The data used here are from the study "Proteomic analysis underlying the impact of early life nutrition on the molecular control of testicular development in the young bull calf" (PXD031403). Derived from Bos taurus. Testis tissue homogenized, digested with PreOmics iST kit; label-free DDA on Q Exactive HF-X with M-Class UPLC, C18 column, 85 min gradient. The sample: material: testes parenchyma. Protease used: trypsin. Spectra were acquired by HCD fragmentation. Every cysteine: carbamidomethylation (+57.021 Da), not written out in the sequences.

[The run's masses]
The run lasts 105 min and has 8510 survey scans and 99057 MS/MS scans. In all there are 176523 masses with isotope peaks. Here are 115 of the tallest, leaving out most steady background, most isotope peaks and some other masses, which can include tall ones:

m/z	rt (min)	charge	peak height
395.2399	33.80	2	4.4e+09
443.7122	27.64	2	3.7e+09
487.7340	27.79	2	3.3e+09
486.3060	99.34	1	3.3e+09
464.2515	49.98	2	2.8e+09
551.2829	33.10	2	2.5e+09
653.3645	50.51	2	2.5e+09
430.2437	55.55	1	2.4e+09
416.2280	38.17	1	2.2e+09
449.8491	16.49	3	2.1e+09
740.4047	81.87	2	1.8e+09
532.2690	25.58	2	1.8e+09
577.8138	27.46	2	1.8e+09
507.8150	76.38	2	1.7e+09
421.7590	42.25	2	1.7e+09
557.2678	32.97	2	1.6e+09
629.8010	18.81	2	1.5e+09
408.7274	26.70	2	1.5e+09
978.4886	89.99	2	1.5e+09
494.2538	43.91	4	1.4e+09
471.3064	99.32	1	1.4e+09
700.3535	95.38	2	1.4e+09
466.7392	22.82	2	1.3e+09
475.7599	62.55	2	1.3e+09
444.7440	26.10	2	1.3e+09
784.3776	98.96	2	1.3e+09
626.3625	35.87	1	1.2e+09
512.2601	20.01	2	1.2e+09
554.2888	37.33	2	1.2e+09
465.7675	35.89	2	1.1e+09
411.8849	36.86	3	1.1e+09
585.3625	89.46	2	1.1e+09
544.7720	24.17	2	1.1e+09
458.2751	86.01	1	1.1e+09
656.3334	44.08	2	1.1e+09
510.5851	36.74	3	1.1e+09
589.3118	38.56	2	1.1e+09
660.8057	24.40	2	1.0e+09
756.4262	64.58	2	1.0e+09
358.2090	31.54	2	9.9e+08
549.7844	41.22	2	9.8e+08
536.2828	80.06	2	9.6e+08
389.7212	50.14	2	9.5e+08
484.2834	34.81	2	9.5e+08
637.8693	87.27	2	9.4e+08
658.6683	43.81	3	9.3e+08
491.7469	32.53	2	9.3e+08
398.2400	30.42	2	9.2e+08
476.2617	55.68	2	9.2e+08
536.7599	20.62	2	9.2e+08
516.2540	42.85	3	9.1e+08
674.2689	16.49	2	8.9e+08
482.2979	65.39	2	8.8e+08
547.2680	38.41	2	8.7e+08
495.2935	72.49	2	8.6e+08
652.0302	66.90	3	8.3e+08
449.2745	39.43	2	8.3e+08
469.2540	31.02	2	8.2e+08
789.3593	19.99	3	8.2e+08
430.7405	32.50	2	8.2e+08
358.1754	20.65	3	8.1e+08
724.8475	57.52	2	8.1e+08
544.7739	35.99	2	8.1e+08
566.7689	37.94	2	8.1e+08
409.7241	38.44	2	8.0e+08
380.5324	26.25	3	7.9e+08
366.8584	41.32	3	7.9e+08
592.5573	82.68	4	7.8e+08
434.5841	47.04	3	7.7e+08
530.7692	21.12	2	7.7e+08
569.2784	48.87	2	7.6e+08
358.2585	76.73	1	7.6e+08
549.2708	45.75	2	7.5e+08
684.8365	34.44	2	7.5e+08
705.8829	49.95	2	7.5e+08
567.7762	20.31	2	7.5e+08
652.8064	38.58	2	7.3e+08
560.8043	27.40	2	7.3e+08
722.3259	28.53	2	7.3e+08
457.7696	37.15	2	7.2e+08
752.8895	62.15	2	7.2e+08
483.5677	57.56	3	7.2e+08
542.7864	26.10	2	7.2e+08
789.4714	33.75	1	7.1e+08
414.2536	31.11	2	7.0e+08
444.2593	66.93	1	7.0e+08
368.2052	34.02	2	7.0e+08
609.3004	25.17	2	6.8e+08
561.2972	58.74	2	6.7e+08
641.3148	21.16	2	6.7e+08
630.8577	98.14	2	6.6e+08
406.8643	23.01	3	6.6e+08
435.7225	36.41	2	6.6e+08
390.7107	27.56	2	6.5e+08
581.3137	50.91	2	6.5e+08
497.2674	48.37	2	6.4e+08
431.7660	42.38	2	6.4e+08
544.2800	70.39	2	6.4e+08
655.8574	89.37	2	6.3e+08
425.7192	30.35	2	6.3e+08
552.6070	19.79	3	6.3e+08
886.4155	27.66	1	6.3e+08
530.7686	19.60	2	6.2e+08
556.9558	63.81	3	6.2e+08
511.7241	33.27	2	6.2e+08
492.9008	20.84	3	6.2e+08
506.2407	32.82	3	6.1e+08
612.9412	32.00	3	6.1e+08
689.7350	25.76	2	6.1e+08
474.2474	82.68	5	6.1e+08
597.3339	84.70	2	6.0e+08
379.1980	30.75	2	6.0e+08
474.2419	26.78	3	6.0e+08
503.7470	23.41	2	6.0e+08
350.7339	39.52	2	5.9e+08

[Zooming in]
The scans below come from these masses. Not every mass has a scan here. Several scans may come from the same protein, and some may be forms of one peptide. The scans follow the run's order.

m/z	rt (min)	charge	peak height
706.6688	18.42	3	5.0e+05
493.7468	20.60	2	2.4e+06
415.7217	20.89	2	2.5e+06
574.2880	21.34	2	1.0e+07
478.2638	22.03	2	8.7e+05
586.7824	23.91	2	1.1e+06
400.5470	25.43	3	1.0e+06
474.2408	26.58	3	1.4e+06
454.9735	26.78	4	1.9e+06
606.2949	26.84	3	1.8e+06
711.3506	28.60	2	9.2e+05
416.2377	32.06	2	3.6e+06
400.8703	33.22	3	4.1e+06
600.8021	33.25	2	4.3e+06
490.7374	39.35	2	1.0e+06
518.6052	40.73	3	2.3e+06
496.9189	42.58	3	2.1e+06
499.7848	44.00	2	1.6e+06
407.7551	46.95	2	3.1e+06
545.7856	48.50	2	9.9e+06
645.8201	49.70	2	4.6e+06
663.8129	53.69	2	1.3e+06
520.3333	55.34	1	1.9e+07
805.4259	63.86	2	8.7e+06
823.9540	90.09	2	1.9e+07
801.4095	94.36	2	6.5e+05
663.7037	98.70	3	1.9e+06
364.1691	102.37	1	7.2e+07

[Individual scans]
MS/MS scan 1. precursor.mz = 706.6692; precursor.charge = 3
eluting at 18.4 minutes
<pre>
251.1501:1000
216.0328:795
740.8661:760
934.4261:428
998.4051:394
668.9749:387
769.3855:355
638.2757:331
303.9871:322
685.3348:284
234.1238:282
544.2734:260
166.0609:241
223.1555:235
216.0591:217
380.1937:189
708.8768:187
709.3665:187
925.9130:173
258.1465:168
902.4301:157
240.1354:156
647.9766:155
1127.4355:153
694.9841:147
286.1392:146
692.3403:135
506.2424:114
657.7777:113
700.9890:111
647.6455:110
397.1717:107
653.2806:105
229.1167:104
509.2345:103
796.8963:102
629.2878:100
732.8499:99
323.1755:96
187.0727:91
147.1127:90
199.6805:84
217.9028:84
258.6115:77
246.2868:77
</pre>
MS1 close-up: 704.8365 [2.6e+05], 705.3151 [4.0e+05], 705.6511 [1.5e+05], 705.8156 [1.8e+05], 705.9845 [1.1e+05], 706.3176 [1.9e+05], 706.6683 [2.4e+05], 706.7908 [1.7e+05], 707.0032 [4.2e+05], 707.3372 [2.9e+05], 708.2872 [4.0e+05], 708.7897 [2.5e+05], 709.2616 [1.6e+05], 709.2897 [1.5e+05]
Suggested sequence: LHEEEPPQNM[Oxidation]KPQPGNEK, probability 0.75 or LHEEEPP[Oxidation]QNMKPQPGNEK, probability 0.15
Protein: Eukaryotic translation initiation factor 2A (EIF2A, A0AAA9SB04)
Identified fragments, taking the likeliest candidate:
y1+ 147.11
y5+ 544.27
y7+ 769.39
y12++ 692.34
y13++ 740.87
y16++ 934.43
y17+++ 668.97
b2+ 251.15
b3+ 380.19
b4+ 509.23
b5+ 638.28
y2-H2O+ 258.15
y16-CH4SO++ 902.43
y16-NH3++ 925.91
a2+ 223.16
precursor-CH4SO+++ 685.33
precursor-NH3+++ 700.99

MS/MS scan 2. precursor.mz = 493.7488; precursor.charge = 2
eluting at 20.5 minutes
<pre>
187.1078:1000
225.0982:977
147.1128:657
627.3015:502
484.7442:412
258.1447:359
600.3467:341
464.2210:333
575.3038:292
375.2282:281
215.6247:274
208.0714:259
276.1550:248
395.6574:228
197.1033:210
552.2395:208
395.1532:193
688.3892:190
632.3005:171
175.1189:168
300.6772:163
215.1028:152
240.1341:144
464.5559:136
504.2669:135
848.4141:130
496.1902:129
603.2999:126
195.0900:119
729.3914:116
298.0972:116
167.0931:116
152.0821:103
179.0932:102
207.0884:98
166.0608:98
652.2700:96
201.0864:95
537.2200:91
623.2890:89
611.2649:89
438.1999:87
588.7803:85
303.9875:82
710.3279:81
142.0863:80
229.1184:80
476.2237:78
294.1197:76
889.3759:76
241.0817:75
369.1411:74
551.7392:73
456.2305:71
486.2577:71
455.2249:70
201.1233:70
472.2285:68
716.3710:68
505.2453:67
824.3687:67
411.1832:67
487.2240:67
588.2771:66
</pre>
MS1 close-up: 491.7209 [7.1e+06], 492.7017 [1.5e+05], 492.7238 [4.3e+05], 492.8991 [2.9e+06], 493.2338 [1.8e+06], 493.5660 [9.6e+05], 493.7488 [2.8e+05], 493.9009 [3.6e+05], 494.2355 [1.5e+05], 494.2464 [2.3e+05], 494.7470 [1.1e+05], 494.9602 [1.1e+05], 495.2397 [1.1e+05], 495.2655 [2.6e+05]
Suggested sequence: QEEPQSLR, probability 0.90
Protein: Protein PML (PML, A0A3Q1M8R6)
Identified fragments:
y1+ 175.12
y5+ 600.35
y5++ 300.68
y6+ 729.39
b2-NH3+ 241.08
b3-H2O+ 369.14
precursor-H2O++ 484.74

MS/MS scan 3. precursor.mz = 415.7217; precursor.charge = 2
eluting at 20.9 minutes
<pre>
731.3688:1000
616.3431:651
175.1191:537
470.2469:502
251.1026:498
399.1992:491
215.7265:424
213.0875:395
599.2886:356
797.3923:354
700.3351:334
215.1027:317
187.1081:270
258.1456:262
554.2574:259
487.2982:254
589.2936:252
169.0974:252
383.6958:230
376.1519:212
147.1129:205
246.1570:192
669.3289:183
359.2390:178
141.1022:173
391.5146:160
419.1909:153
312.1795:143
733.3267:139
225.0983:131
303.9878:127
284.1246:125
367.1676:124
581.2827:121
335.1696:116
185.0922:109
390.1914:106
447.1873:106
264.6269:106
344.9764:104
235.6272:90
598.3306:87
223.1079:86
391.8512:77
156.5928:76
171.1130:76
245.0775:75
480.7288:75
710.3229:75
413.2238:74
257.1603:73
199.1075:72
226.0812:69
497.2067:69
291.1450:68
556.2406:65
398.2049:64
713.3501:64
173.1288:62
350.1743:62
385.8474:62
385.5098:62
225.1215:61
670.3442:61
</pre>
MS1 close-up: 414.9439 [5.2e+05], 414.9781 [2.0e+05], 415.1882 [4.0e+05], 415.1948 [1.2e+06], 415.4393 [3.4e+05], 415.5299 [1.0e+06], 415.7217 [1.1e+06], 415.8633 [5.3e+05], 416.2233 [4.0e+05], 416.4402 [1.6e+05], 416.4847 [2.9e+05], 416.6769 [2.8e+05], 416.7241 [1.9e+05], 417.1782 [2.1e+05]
Suggested sequence: VDEQLAR, probability 0.99
Protein: Annexin A3 (ANXA3, Q3SWX7)
Identified fragments:
y1+ 175.12
y2+ 246.16
y3+ 359.24
y4+ 487.30
y5+ 616.34
y6+ 731.37
b2+ 215.10
y5-H2O+ 598.33
y6-H2O+ 713.35
a2+ 187.11

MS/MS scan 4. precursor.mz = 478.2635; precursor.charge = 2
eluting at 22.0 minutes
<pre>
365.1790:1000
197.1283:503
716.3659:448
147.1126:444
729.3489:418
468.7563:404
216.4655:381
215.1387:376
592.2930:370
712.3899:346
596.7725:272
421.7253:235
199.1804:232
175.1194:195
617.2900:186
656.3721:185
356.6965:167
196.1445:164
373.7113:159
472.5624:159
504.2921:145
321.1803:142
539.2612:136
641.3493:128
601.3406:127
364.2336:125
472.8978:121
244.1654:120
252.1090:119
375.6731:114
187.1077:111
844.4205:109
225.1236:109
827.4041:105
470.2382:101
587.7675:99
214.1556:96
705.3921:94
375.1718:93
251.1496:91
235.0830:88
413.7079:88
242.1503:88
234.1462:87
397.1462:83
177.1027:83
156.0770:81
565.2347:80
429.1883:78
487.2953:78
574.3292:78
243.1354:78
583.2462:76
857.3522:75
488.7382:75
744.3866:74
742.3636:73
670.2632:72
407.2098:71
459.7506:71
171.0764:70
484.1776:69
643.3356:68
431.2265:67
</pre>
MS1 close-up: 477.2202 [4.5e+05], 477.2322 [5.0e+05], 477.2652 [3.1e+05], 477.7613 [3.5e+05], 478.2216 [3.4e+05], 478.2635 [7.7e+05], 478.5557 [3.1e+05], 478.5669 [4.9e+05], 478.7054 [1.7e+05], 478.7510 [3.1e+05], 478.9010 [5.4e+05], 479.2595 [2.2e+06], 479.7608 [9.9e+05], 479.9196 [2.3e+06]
Suggested sequence: HILSDKDK, probability 0.80
Protein: G protein-coupled receptor 107 (GPR107, F1MT29), if the peptide is right
Identified fragments:
y1+ 147.11
y5+ 592.29
b2+ 251.15
b3+ 364.23

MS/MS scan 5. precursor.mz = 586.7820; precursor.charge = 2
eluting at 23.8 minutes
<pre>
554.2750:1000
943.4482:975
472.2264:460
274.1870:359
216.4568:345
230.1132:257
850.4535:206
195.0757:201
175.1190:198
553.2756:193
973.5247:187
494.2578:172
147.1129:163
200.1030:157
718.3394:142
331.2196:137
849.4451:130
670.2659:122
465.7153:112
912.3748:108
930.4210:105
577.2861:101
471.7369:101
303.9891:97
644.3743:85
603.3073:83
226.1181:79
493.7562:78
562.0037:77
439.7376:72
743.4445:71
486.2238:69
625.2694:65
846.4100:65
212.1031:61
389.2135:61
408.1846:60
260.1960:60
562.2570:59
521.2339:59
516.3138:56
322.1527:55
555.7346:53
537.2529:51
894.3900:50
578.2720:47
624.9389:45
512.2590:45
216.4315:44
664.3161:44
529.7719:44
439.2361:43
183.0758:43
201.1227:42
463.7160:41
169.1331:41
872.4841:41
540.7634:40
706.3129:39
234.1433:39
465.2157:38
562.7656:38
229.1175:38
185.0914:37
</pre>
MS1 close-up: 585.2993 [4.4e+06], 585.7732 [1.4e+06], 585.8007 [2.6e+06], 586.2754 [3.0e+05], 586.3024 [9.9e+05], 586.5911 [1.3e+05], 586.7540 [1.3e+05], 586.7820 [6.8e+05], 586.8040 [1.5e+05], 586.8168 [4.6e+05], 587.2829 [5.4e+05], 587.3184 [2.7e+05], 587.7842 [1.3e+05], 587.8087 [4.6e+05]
Suggested sequence: TQPQDVDDVR, probability 0.99
Protein: Afamin (AFM, G3MYZ3)
Identified fragments:
y1+ 175.12
y2+ 274.19
y3+ 389.21
y5+ 603.31
y6+ 718.34
y8+ 943.45
y8++ 472.23
b2+ 230.11
y8-NH3++ 463.72
b2-H2O+ 212.10
precursor-NH3++ 578.27
internal-PQDVDD 670.27

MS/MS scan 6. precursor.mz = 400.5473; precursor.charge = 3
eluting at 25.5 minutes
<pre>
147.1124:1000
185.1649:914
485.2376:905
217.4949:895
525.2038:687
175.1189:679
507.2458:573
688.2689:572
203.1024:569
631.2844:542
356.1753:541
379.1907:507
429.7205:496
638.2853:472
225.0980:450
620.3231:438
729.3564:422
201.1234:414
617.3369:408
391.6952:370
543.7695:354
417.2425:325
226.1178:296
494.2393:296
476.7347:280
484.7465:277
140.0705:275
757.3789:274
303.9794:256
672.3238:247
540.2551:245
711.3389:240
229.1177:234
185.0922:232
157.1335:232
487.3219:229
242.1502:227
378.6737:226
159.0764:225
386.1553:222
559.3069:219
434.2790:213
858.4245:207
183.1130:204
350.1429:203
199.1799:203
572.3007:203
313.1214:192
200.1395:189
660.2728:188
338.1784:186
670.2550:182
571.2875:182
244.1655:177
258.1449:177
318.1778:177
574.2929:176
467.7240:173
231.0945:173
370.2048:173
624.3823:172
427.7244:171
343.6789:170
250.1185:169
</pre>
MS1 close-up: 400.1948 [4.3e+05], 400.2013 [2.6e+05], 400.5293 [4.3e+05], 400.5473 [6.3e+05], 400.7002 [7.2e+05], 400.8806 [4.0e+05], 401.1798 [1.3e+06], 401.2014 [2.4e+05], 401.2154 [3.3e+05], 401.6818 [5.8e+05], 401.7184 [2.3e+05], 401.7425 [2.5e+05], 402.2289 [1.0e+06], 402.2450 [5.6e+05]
Suggested sequence: LVETHLGESSK, probability 0.99
Protein: Zinc finger protein 318 (ZNF318, F1MJN1)
Identified fragments:
y1+ 147.11
y5+ 507.25
y6+ 620.32
y7+ 757.38
y7++ 379.19
y8+ 858.42
y8++ 429.72
y9++ 494.24
y10++ 543.77
y9-H2O++ 485.24
a2+ 185.16

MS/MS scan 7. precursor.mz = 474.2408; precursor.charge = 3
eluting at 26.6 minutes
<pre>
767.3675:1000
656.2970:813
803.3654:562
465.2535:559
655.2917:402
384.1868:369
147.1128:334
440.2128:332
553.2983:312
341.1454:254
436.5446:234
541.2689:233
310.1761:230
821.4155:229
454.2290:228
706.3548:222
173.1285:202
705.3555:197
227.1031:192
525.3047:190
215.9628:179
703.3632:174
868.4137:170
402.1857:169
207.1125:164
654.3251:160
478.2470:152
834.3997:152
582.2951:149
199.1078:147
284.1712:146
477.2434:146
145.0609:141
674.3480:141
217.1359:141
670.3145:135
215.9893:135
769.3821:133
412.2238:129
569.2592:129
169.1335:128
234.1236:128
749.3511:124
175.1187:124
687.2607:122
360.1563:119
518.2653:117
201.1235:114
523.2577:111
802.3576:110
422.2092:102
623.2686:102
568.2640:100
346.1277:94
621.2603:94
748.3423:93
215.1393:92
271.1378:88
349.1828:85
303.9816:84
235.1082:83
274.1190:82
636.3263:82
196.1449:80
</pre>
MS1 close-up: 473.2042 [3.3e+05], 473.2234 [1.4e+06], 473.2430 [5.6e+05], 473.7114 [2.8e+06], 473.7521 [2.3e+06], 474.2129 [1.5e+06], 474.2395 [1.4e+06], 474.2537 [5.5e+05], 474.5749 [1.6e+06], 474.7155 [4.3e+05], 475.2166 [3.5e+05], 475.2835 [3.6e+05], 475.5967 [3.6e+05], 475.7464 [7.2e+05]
Suggested sequence: LPENVTPEEQHK, probability 0.99
Protein: Serpin A3-6 (SERPINA3-6, A2I7N2) (or a close relative)
Identified fragments:
y1+ 147.11
y2+ 284.17
y4+ 541.27
y4++ 271.14
y5+ 670.31
y6+ 767.37
y6++ 384.19
y7+ 868.41
y11+++ 436.54
b4+ 454.23
b5+ 553.30
y4-H2O+ 523.26
y6-H2O+ 749.35
a5+ 525.30
internal-PEN 341.15
internal-PENV 440.21
internal-PEEQH 621.26

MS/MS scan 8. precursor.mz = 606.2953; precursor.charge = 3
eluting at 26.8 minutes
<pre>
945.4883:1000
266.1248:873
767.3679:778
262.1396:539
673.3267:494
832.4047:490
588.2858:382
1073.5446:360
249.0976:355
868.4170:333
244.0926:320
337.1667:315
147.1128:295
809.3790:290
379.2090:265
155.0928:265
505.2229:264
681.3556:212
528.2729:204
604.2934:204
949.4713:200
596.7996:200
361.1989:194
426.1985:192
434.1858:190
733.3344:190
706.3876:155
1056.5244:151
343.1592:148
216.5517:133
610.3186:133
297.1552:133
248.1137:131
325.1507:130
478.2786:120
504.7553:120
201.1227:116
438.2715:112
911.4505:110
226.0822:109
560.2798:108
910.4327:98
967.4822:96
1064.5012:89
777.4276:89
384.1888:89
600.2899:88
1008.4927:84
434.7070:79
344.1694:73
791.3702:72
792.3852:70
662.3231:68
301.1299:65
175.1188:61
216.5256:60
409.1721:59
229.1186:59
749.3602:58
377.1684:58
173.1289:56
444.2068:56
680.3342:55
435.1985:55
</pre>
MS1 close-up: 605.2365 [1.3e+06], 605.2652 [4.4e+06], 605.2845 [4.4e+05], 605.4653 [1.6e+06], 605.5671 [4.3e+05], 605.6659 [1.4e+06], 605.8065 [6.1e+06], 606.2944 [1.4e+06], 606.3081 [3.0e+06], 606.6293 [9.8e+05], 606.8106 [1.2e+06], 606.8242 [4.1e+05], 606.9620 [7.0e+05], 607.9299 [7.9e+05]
Compared with scan 7, the neutral mass is about 396.16 Da heavier. The peaks in common include that scan's y1+, y6+, y6++ and y7+.
Suggested sequence: VHCLPENVTPEEQHK, probability 0.90
Protein: Serpin A3-6 (SERPINA3-6, A2I7N2) (or a close relative)
Identified fragments:
y1+ 147.11
y6+ 767.37
y6++ 384.19
y7+ 868.42
y7++ 434.71
y8+ 967.48
y6-H2O+ 749.36
y7-NH3++ 426.20
y9-NH3+ 1064.50
precursor-H2O+++ 600.29
internal-ENV-H2O 325.15
internal-ENV 343.16
internal-ENVT 444.21

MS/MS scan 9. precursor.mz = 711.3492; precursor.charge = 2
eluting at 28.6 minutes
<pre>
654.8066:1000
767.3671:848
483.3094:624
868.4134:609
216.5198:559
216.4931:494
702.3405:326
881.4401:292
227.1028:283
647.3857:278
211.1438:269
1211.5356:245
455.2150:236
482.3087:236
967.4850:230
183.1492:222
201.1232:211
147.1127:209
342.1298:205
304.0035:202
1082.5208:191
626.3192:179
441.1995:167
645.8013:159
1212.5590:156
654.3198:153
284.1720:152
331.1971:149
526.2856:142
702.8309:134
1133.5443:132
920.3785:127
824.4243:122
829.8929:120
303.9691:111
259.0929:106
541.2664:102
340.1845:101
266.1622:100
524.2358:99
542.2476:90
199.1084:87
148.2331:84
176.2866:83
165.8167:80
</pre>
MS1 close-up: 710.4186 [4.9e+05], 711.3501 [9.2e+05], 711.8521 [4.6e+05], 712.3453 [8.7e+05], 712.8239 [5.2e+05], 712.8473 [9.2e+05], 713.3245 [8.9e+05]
Compared with scan 7, the neutral mass is about 0.98 Da heavier. The peaks in common include that scan's y1+, y2+, y4+, y6+ and y7+. Shifted by that mass: scan 7's b4+ to 455.22.
Suggested sequence: LPEN[Deamidated]VTPEEQHK, probability 0.99
Protein: Serpin A3-6 (SERPINA3-6, A2I7N2) (or a close relative)
Identified fragments:
y1+ 147.11
y2+ 284.17
y4+ 541.27
y6+ 767.37
y7+ 868.41
y8+ 967.49
y9+ 1082.52
y10+ 1211.54
y11++ 654.81
b2+ 211.14
b3+ 340.18
b4+ 455.22
y2-H2O+ 266.16
y11-H2O++ 645.80
a2+ 183.15
precursor-H2O++ 702.34
precursor-NH3++ 702.83
internal-TP 199.11
internal-VT 201.12
internal-PE 227.10
internal-EE 259.09
internal-PEN[Deamidated] 342.13
internal-PEN[Deamidated]V 441.20
internal-PEN[Deamidated]VT 542.25

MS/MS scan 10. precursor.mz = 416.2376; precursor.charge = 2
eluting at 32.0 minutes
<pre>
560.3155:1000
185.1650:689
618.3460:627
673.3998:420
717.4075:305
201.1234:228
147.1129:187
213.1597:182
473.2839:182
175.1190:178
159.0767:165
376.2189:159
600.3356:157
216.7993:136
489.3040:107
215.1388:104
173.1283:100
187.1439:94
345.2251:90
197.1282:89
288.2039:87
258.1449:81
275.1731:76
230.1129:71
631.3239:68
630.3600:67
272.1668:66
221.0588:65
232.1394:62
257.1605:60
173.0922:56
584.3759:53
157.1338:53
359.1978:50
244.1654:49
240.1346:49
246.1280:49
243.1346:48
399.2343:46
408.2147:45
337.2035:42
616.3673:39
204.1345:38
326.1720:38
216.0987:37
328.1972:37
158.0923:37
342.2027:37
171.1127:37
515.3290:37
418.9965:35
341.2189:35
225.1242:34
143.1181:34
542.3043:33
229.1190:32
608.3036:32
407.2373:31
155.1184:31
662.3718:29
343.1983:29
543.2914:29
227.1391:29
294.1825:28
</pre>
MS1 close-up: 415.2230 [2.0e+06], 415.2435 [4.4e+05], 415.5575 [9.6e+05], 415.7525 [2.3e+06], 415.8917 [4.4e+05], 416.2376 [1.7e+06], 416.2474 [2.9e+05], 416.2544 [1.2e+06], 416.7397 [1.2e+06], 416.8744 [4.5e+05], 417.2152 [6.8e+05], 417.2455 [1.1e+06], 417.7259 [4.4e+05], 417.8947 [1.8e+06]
Suggested sequence: SAISQLGR, probability 0.99
Protein: Protein PML (PML, A0A3Q1M8R6)
Identified fragments:
y1+ 175.12
y2+ 232.14
y3+ 345.23
y4+ 473.28
y5+ 560.32
y6+ 673.40
y6++ 337.20
b2+ 159.08
b6+ 600.34
y1-NH3+ 158.09
y3-NH3+ 328.20
y5-H2O+ 542.30
y5-NH3+ 543.29
a3+ 244.17
precursor-H2O++ 407.24

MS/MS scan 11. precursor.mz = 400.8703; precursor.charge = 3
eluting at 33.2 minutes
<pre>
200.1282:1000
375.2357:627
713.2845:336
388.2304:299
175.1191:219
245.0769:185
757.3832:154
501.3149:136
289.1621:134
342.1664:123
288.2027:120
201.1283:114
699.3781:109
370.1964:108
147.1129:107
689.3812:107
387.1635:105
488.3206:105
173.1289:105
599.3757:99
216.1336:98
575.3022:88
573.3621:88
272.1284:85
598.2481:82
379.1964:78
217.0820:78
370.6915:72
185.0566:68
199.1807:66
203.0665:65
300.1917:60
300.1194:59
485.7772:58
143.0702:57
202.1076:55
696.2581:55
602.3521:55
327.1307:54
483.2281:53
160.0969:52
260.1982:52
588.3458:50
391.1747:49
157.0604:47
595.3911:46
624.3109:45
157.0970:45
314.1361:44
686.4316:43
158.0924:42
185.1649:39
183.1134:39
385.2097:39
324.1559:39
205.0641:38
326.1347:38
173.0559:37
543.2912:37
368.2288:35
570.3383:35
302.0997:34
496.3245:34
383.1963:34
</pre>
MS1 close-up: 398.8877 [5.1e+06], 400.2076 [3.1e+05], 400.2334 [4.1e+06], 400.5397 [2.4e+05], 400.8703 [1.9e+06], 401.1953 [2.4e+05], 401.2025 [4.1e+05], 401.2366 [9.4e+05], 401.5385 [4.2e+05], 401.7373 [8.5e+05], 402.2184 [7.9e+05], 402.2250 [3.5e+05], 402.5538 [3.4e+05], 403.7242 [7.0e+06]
Suggested sequence: DDRPNDLSLR, probability 0.99
Protein: Afamin (AFM, G3MYZ3)
Identified fragments:
y1+ 175.12
y2+ 288.20
y3+ 375.24
y4+ 488.32
y8++ 485.78
y9++ 543.29
b3+ 387.16
b6+ 713.28
y1-NH3+ 158.09
y6-H2O+ 699.38
b6-NH3+ 696.26
a2+ 203.07
internal-PND 327.13
internal-DRPN 483.23

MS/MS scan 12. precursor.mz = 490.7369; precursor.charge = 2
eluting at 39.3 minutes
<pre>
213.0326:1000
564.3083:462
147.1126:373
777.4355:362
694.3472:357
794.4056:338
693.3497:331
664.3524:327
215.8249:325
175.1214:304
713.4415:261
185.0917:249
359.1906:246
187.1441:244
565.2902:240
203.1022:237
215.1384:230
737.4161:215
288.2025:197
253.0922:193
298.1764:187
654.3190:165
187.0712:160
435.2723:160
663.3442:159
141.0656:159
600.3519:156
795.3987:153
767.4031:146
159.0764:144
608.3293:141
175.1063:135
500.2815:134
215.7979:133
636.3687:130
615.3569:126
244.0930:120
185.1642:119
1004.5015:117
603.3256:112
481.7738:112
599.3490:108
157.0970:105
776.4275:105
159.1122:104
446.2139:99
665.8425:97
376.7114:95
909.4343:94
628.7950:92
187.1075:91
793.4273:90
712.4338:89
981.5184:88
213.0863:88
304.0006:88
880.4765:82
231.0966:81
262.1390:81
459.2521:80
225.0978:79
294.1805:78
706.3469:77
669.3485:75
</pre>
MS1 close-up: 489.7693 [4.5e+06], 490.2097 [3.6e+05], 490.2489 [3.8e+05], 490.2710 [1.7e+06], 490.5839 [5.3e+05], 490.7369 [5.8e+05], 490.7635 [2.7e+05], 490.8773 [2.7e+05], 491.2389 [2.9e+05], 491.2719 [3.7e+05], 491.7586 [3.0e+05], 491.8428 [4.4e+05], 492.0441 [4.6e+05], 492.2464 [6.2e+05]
Suggested sequence: ADTEEFIR, probability 0.99
Protein: Protein PML (PML, A0A3Q1M8R6)
Identified fragments:
y1+ 175.12
y2+ 288.20
y3+ 435.27
y4+ 564.31
y5+ 693.35
y6+ 794.41
y7+ 909.43
b2+ 187.07
y7-H2O++ 446.21
a2+ 159.08

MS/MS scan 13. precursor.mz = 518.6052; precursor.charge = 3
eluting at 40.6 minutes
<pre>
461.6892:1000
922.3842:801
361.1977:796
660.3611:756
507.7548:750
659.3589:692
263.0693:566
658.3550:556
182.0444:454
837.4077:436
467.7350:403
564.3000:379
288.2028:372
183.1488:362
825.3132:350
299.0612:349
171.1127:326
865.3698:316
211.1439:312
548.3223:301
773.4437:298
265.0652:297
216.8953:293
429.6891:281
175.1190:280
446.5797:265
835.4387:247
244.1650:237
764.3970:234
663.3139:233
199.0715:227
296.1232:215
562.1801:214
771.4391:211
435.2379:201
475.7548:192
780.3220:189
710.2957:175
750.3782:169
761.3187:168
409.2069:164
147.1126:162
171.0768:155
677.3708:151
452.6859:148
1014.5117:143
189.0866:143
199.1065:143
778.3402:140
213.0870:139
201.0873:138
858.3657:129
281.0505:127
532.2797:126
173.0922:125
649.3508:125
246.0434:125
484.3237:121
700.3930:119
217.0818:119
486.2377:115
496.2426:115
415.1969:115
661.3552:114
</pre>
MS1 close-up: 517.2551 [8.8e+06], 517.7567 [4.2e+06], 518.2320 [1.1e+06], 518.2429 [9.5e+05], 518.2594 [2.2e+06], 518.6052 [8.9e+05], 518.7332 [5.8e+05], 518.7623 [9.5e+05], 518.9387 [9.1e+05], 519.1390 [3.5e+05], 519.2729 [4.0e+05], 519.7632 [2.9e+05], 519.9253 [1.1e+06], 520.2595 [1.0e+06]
Suggested sequence: ESPLLPANHVTM[Oxidation]TK, probability 0.90
Protein: Isoleucine--tRNA ligase, mitochondrial (IARS2, G3MWG4)
Identified fragments:
y1+ 147.11
y4+ 496.24
y9+ 1014.51
y9++ 507.75
y10++ 564.30
y12+++ 446.58
b2+ 217.08
y7-NH3++ 415.20
y9-CH4SO++ 475.75
y12-H2O++ 660.36
b2-H2O+ 199.07
b3-H2O+ 296.12
b4-H2O+ 409.21
a2+ 189.09

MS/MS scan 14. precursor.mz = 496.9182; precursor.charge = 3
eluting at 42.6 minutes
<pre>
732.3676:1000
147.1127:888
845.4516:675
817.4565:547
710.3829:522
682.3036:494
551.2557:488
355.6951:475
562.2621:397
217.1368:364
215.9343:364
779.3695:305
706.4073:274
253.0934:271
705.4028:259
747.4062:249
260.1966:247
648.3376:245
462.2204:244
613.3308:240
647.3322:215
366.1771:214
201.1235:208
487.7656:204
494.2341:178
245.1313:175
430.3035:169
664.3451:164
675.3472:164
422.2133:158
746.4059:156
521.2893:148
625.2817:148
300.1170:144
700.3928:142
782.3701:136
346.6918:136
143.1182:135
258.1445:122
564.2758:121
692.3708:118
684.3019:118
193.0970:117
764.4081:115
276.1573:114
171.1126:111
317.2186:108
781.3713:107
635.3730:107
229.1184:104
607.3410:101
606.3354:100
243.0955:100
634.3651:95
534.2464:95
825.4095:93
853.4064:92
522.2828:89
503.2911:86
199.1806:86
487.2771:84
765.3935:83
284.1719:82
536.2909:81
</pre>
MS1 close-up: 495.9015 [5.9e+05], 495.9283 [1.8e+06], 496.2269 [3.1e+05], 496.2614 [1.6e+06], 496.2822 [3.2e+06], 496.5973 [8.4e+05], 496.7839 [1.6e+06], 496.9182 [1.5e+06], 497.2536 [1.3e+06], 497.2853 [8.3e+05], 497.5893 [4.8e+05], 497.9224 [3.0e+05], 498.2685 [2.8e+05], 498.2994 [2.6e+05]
Suggested sequence: DHLQGLDPSELHK, probability 0.99
Protein: G-patch domain containing 8 (GPATCH8, A0AAA9SQZ6)
Identified fragments:
y1+ 147.11
y2+ 284.17
y5+ 613.33
y6+ 710.38
y6++ 355.70
y7+ 825.41
b2+ 253.09
b3+ 366.18
b4+ 494.23
b5+ 551.26
b6+ 664.35
b7+ 779.37
y6-H2O+ 692.37
y6-H2O++ 346.69
internal-DPS 300.12
internal-PSELH 564.28
Further peaks fit a co-eluting peptide: VNHAVLAVGYGEEK, charge 3, m/z 495.93; its peaks: y2+ 276.16, b4+ 422.21, y4+ 462.22, y5+ 625.28, b6+ 634.37, y6+ 682.30, b7+ 705.40, y7+ 781.37

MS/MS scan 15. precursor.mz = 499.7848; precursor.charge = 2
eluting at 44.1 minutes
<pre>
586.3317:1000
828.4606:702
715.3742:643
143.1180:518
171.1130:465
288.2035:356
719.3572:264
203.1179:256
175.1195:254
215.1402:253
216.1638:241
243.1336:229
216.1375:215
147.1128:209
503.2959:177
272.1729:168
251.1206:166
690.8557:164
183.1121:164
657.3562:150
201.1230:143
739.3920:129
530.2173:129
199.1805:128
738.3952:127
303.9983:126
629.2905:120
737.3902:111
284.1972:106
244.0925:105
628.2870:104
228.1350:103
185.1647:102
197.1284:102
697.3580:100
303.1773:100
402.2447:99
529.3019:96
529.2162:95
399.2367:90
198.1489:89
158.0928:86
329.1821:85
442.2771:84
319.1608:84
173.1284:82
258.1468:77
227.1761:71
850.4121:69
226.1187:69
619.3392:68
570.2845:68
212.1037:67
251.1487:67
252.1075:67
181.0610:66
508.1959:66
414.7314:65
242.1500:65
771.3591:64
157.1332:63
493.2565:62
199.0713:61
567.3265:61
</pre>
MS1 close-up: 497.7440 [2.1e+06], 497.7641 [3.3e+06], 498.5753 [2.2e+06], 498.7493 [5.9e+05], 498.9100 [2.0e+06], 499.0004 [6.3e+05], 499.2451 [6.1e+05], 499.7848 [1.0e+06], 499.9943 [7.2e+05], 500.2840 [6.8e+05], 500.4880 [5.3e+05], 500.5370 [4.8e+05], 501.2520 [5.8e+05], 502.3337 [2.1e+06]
Suggested sequence: AVLEGSGLPR, probability 0.99
Protein: Tudor domain-containing protein 3 (TDRD3, Q2HJG4)
Identified fragments:
y1+ 175.12
y2+ 272.17
y4+ 442.28
y6+ 586.33
y7+ 715.37
y8+ 828.46
y8++ 414.73
b2+ 171.11
b3+ 284.20
y1-NH3+ 158.09
y7-H2O+ 697.36
a2+ 143.12
internal-LE-CO 215.14
internal-LE 243.13
internal-SGL 258.15

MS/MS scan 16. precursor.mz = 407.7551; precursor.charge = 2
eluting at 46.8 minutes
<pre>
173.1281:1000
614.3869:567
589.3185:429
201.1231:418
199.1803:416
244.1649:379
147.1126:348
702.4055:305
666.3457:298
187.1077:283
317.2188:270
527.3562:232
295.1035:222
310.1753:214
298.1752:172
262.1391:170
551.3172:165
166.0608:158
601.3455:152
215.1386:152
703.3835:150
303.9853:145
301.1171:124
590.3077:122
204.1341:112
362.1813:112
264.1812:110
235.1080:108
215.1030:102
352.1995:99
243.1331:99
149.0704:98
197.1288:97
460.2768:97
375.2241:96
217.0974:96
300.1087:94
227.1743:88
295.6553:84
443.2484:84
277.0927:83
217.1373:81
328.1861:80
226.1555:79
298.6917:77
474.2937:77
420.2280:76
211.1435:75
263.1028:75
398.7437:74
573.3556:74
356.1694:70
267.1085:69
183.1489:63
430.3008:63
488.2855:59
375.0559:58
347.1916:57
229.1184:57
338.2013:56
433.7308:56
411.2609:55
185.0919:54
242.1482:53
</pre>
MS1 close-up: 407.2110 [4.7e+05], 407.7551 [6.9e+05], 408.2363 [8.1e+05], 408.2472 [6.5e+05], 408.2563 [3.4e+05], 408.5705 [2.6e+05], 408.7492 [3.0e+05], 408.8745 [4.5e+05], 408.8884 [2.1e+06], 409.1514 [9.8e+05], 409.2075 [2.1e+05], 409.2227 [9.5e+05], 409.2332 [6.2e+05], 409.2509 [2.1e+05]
Suggested sequence: SLSPIIGK, probability 0.90
Protein: Erythrocyte membrane protein band 4.1 like 1 (EPB41L1, A0A3Q1MGI4)
Identified fragments:
y1+ 147.11
y2+ 204.13
y3+ 317.22
y4+ 430.30
y5+ 527.36
y5++ 264.18
y6+ 614.39
b2+ 201.12
y2-NH3+ 187.11
y6-H2O++ 298.69
a2+ 173.13
internal-LSP 298.18
internal-LSPI 411.26

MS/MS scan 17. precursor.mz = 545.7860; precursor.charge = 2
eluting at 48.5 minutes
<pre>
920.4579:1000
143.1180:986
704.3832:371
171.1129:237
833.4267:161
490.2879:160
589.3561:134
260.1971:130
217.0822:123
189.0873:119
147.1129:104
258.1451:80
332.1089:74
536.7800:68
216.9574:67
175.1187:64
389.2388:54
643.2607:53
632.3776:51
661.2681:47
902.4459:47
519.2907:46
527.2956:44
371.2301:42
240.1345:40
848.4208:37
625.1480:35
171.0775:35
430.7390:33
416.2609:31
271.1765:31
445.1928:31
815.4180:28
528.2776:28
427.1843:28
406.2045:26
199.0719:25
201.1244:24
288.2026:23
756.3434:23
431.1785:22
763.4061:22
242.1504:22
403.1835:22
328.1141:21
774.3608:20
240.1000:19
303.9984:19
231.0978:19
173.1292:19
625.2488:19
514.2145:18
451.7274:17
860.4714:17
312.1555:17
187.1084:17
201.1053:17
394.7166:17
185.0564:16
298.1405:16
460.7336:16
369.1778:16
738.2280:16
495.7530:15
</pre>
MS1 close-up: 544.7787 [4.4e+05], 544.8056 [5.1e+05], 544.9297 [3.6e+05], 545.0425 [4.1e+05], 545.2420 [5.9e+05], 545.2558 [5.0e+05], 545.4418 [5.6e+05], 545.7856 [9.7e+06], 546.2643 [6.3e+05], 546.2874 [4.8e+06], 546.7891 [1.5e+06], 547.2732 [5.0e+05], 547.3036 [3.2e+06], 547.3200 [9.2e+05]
Suggested sequence: GISEDVTELK, probability 0.99
Protein: Isoleucine--tRNA ligase, mitochondrial (IARS2, G3MWG4)
Identified fragments:
y1+ 147.11
y2+ 260.20
y3+ 389.24
y4+ 490.29
y5+ 589.36
y6+ 704.38
y7+ 833.43
y8+ 920.46
y8++ 460.73
b2+ 171.11
b3+ 258.15
y3-H2O+ 371.23
y7-H2O+ 815.42
y8-H2O+ 902.45
y8-H2O++ 451.73
b3-H2O+ 240.13
b4-H2O+ 369.18
a2+ 143.12
precursor-H2O++ 536.78
internal-IS-CO 173.13
internal-SE-CO 189.09
internal-SE-H2O 199.07
internal-IS 201.12
internal-SE 217.08
internal-TE 231.10
internal-SED 332.11
internal-SEDV 431.18
internal-ISED 445.19
Further peaks fit a co-eluting peptide: DDPMLLSSGR, charge 2, m/z 545.76; its peaks: y1+ 175.12, b3+ 328.11, y4+ 406.20, y5+ 519.29, y6+ 632.38, y8+ 860.47

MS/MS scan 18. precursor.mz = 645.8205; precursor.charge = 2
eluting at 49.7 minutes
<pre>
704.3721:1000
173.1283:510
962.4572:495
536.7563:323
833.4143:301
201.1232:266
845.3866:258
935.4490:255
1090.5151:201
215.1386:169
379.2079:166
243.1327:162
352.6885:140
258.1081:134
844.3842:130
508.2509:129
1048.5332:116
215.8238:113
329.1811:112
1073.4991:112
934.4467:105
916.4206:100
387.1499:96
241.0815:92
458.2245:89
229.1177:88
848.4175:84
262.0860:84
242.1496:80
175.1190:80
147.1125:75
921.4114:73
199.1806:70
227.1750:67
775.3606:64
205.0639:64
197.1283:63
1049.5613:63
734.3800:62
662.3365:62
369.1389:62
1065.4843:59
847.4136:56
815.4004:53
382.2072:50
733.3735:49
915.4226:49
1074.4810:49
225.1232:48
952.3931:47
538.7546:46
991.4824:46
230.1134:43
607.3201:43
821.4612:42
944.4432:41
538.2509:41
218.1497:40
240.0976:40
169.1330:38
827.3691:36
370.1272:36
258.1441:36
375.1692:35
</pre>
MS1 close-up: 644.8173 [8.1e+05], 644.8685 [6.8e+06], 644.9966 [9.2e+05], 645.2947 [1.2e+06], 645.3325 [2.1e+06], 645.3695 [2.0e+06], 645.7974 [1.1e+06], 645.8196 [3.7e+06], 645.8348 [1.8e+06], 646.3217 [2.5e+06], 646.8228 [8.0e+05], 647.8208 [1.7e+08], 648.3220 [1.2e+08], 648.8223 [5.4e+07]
Suggested sequence: SLQEEPVEGFR, probability 0.99
Protein: E2 ubiquitin-conjugating enzyme (UBE2R2, A0A3Q1MLB6)
Identified fragments:
y1+ 175.12
y3+ 379.21
y4+ 508.25
y5+ 607.32
y6+ 704.37
y6++ 352.69
y7+ 833.41
y8+ 962.46
y9+ 1090.52
b2+ 201.12
b3+ 329.18
b4+ 458.22
y7-H2O+ 815.40
y8-H2O+ 944.44
y9-H2O++ 536.76
a2+ 173.13
internal-PV-CO 169.13
internal-PV 197.13
internal-VE 229.12
internal-QE-CO 230.11
internal-QE-H2O 240.10
internal-LQ 242.15
internal-QE 258.11
internal-QEE-H2O 369.14
internal-QEE 387.15
Further peaks fit a co-eluting peptide: M[Oxidation]GGLAPPDDSWK, charge 2, m/z 645.30; its peaks: y1+ 147.11, b2+ 205.06, b3+ 262.09, b4+ 375.17, y7+ 844.38, y8+ 915.42

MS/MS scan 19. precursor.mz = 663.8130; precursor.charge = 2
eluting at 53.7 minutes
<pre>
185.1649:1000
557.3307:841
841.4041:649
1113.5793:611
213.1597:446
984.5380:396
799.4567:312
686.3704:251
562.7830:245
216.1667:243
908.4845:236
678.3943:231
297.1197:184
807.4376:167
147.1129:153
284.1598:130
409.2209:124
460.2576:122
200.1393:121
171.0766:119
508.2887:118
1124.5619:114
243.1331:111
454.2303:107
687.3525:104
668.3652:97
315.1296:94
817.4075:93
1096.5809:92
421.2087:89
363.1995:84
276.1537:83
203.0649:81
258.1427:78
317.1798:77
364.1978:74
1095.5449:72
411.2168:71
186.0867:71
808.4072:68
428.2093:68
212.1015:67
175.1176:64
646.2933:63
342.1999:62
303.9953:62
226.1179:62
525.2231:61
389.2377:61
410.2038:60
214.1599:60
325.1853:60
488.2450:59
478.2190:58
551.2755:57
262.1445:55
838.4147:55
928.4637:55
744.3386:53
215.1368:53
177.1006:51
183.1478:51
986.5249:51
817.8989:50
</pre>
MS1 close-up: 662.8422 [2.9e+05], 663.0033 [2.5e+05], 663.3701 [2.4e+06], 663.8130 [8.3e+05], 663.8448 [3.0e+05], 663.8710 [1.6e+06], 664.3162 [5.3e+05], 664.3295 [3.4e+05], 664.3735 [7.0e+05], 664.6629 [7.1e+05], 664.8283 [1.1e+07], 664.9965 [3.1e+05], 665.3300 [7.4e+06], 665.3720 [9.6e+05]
Suggested sequence: SDSETEGLVFSR, probability 0.90
Protein: Erythrocyte membrane protein band 4.1 like 1 (EPB41L1, A0A3Q1MGI4)
Identified fragments:
y1+ 175.12
y3+ 409.22
y4+ 508.29
y6+ 678.39
y7+ 807.44
y8+ 908.48
y10+ 1124.56
y10++ 562.78
b2+ 203.06

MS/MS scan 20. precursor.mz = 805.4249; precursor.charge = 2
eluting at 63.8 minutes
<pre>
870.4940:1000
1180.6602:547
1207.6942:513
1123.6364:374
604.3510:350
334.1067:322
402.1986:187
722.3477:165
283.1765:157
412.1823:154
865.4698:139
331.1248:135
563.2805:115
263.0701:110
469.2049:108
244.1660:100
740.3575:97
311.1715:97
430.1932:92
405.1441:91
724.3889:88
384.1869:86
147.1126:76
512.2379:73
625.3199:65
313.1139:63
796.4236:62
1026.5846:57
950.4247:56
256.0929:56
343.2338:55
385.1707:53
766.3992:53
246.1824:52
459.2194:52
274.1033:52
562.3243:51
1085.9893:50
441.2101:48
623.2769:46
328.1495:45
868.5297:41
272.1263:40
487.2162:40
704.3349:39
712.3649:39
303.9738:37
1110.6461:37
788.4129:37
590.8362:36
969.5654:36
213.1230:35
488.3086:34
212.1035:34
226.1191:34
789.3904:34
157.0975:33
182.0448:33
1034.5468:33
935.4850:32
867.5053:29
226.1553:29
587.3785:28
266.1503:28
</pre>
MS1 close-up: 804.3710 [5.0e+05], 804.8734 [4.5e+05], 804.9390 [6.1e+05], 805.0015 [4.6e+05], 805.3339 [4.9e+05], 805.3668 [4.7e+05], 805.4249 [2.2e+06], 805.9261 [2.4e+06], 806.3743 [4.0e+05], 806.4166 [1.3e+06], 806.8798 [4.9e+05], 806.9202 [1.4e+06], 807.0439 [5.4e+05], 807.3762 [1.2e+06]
Suggested sequence: GTDGVGPGVPGEVEIVK, probability 0.99
Protein: Mitogen-activated protein kinase (MAPK3, A0AAA9SNF6)
Identified fragments:
y1+ 147.11
y2+ 246.18
y4+ 488.31
y5+ 587.38
y8+ 870.49
y9+ 969.57
y10+ 1026.58
y11+ 1123.64
y11++ 562.32
y12+ 1180.66
y12++ 590.84
b3+ 274.10
b4+ 331.12
b5+ 430.19
b6+ 487.22
b9+ 740.36
b3-H2O+ 256.09
b4-H2O+ 313.11
b5-H2O+ 412.18
b6-H2O+ 469.20
b8-H2O+ 623.28
b9-H2O+ 722.35
a5+ 402.20
a6+ 459.22
a9+ 712.36
precursor-H2O++ 796.42
internal-GV 157.10
internal-GPG 212.10
internal-DGV 272.13
internal-GVGP 311.17
internal-PGEVE 512.24
internal-PGEVEI 625.32
Further peaks fit a co-eluting peptide: DM[Oxidation]AAPPETEVIVPVK, charge 2, m/z 806.42; its peaks: b2+ 263.07, b3+ 334.11, y3+ 343.23, b4+ 405.14, y10+ 1110.65, y11+ 1207.69

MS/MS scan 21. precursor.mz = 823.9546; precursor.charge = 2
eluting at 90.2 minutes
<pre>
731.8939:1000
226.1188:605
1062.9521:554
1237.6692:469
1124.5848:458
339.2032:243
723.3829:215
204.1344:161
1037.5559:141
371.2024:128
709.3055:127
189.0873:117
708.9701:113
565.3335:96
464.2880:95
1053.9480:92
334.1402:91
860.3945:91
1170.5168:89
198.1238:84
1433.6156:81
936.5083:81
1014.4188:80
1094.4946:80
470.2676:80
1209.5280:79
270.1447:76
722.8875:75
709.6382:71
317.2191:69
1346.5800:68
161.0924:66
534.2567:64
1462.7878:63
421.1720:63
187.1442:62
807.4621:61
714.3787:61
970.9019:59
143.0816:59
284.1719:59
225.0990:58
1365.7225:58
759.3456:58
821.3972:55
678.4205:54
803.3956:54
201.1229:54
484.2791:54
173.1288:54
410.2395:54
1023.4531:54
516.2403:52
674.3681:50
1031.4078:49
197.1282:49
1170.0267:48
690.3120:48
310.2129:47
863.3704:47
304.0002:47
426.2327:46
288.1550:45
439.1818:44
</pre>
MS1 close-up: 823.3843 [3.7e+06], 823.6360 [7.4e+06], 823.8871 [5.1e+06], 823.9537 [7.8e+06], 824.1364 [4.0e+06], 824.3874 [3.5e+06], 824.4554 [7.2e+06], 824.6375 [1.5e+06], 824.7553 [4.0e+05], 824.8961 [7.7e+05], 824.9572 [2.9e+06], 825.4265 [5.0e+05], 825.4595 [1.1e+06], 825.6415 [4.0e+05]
Suggested sequence: LAPQLSTEELTFLGK, probability 0.99
Protein: Afamin (AFM, G3MYZ3)
Identified fragments:
y2+ 204.13
y3+ 317.22
y4+ 464.29
y5+ 565.33
y6+ 678.42
y7+ 807.46
y8+ 936.51
y9+ 1037.56
y10+ 1124.58
y11+ 1237.67
y12+ 1365.72
y13+ 1462.79
y13++ 731.89
b4+ 410.24
y12-H2O++ 674.37
y13-H2O++ 722.89
y13-NH3++ 723.38
internal-ST-CO 161.09
internal-LS-CO 173.13
internal-ST 189.09
internal-PQ-CO 198.12
internal-LS 201.12
internal-PQ 226.12
internal-PQL 339.20
internal-PQLS 426.23

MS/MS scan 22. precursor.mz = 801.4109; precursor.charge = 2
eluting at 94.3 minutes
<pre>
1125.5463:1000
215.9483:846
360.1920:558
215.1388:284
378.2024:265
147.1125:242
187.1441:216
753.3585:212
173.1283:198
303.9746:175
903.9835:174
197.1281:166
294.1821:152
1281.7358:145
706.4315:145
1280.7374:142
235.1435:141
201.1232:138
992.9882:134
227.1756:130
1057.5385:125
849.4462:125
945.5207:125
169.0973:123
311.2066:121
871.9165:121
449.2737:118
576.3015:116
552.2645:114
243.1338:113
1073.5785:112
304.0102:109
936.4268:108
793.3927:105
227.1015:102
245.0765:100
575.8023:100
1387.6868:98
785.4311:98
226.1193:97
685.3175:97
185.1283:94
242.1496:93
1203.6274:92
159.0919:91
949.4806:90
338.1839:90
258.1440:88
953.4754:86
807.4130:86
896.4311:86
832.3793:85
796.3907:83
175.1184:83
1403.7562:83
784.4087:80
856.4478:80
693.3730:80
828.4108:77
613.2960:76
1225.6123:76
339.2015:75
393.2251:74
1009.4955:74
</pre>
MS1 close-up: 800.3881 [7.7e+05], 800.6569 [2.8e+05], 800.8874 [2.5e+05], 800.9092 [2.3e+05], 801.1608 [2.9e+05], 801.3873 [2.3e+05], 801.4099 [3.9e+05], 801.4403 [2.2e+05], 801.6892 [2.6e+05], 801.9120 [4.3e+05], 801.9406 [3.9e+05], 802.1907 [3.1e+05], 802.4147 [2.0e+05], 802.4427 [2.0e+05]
Suggested sequence: ITYVPAEYLEEFK, probability 0.99
Protein: Multiple PDZ domain protein (MPDZ, A0A3Q1LKW6)
Identified fragments:
y1+ 147.11
y2+ 294.18
y4+ 552.26
y6+ 828.41
y9+ 1125.55
y11+ 1387.69
b2+ 215.14
b3+ 378.20
b2-H2O+ 197.13
b3-H2O+ 360.19
a2+ 187.14

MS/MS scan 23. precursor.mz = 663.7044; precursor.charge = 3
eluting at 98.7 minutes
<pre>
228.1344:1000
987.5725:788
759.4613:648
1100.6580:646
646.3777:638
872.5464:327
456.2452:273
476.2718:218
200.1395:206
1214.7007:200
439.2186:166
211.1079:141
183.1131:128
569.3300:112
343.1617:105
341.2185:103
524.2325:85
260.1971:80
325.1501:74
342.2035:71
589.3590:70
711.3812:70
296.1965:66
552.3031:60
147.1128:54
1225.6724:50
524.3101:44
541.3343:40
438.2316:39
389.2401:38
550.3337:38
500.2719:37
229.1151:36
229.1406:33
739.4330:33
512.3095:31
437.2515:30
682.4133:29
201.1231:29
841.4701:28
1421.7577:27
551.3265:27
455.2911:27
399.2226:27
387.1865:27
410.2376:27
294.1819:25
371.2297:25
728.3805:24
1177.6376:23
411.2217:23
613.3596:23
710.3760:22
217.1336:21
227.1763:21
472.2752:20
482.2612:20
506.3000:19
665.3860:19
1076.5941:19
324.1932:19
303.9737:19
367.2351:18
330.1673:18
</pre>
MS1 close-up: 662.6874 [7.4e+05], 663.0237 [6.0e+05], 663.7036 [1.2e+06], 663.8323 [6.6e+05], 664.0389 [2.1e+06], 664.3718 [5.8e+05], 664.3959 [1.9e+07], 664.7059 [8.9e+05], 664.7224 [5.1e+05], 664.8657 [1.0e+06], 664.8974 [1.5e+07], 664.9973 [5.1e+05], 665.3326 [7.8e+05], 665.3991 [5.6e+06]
Suggested sequence: QVNLIPFTYQQLHIFK, probability 0.90
Protein: Mesothelin (MSLN, A6QP39)
Identified fragments:
y1+ 147.11
y2+ 294.18
y9+ 1177.64
y11+ 1421.76
y11++ 711.38
b2+ 228.13
b2-NH3+ 211.11
b3-NH3+ 325.15
b4-H2O+ 437.25
b4-NH3+ 438.23
b5-H2O+ 550.33
a2+ 200.14
Further peaks fit a co-eluting peptide: INIDILGISELK, charge 2, m/z 664.40; its peaks: y2+ 260.20, b3+ 341.22, y3+ 389.24, b4+ 456.25, y4+ 476.27, b5+ 569.33, y5+ 589.36, y6+ 646.38, b6+ 682.41, b7+ 739.43, y7+ 759.46, y8+ 872.55, y9+ 987.57, y10+ 1100.66, y11+ 1214.70

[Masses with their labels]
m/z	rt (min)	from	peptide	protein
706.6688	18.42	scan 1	LHEEEPPQNM[Oxidation]KPQPGNEK (site uncertain)	EIF2A
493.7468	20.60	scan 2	QEEPQSLR	PML
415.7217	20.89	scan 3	VDEQLAR	ANXA3
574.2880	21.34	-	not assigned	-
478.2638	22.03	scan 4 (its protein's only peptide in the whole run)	HILSDKDK (uncertain)	GPR107, if the peptide is right (rests on one peptide)
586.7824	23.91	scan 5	TQPQDVDDVR	AFM
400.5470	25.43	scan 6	LVETHLGESSK	ZNF318
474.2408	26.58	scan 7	LPENVTPEEQHK	SERPINA3-6 (or a close relative)
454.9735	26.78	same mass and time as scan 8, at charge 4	VHCLPENVTPEEQHK	SERPINA3-6 (or a close relative)
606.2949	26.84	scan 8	VHCLPENVTPEEQHK	SERPINA3-6 (or a close relative)
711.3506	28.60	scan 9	LPEN[Deamidated]VTPEEQHK	SERPINA3-6 (or a close relative)
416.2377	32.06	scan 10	SAISQLGR	PML
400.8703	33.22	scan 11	DDRPNDLSLR	AFM
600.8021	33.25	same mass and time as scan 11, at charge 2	DDRPNDLSLR	AFM
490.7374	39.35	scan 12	ADTEEFIR	PML
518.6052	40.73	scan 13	ESPLLPANHVTM[Oxidation]TK	IARS2
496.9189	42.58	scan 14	DHLQGLDPSELHK	GPATCH8
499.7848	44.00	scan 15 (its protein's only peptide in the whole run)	AVLEGSGLPR	TDRD3 (rests on one peptide)
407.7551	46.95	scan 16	SLSPIIGK	EPB41L1
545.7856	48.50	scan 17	GISEDVTELK	IARS2
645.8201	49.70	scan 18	SLQEEPVEGFR	UBE2R2
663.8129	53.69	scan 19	SDSETEGLVFSR	EPB41L1
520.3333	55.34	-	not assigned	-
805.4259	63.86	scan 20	GTDGVGPGVPGEVEIVK	MAPK3
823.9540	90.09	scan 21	LAPQLSTEELTFLGK	AFM
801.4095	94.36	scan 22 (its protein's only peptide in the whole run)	ITYVPAEYLEEFK	MPDZ (rests on one peptide)
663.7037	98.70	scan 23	QVNLIPFTYQQLHIFK	MSLN
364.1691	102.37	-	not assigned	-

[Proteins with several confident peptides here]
- Scans 2, 10 and 12: 3 peptides of Protein PML (PML, A0A3Q1M8R6). These scans cover residues 263-270, 273-280 and 361-368 of its 871 residues.
- Scans 5, 11 and 21: 3 peptides of Afamin (AFM, G3MYZ3). These scans cover residues 24-33, 320-329 and 438-452 of its 604 residues.
- Scans 7, 8 and 9: 2 peptides of Serpin A3-6 (SERPINA3-6, A2I7N2). These scans cover residues 23-37 of its 414 residues. Each could also come from a close relative.
- Scans 13 and 17: 2 peptides of Isoleucine--tRNA ligase, mitochondrial (IARS2, G3MWG4). These scans cover residues 373-386 and 948-957 of its 1012 residues.
- Scans 16 and 19: 2 peptides of Erythrocyte membrane protein band 4.1 like 1 (EPB41L1, A0A3Q1MGI4). These scans cover residues 672-683 and 805-812 of its 904 residues.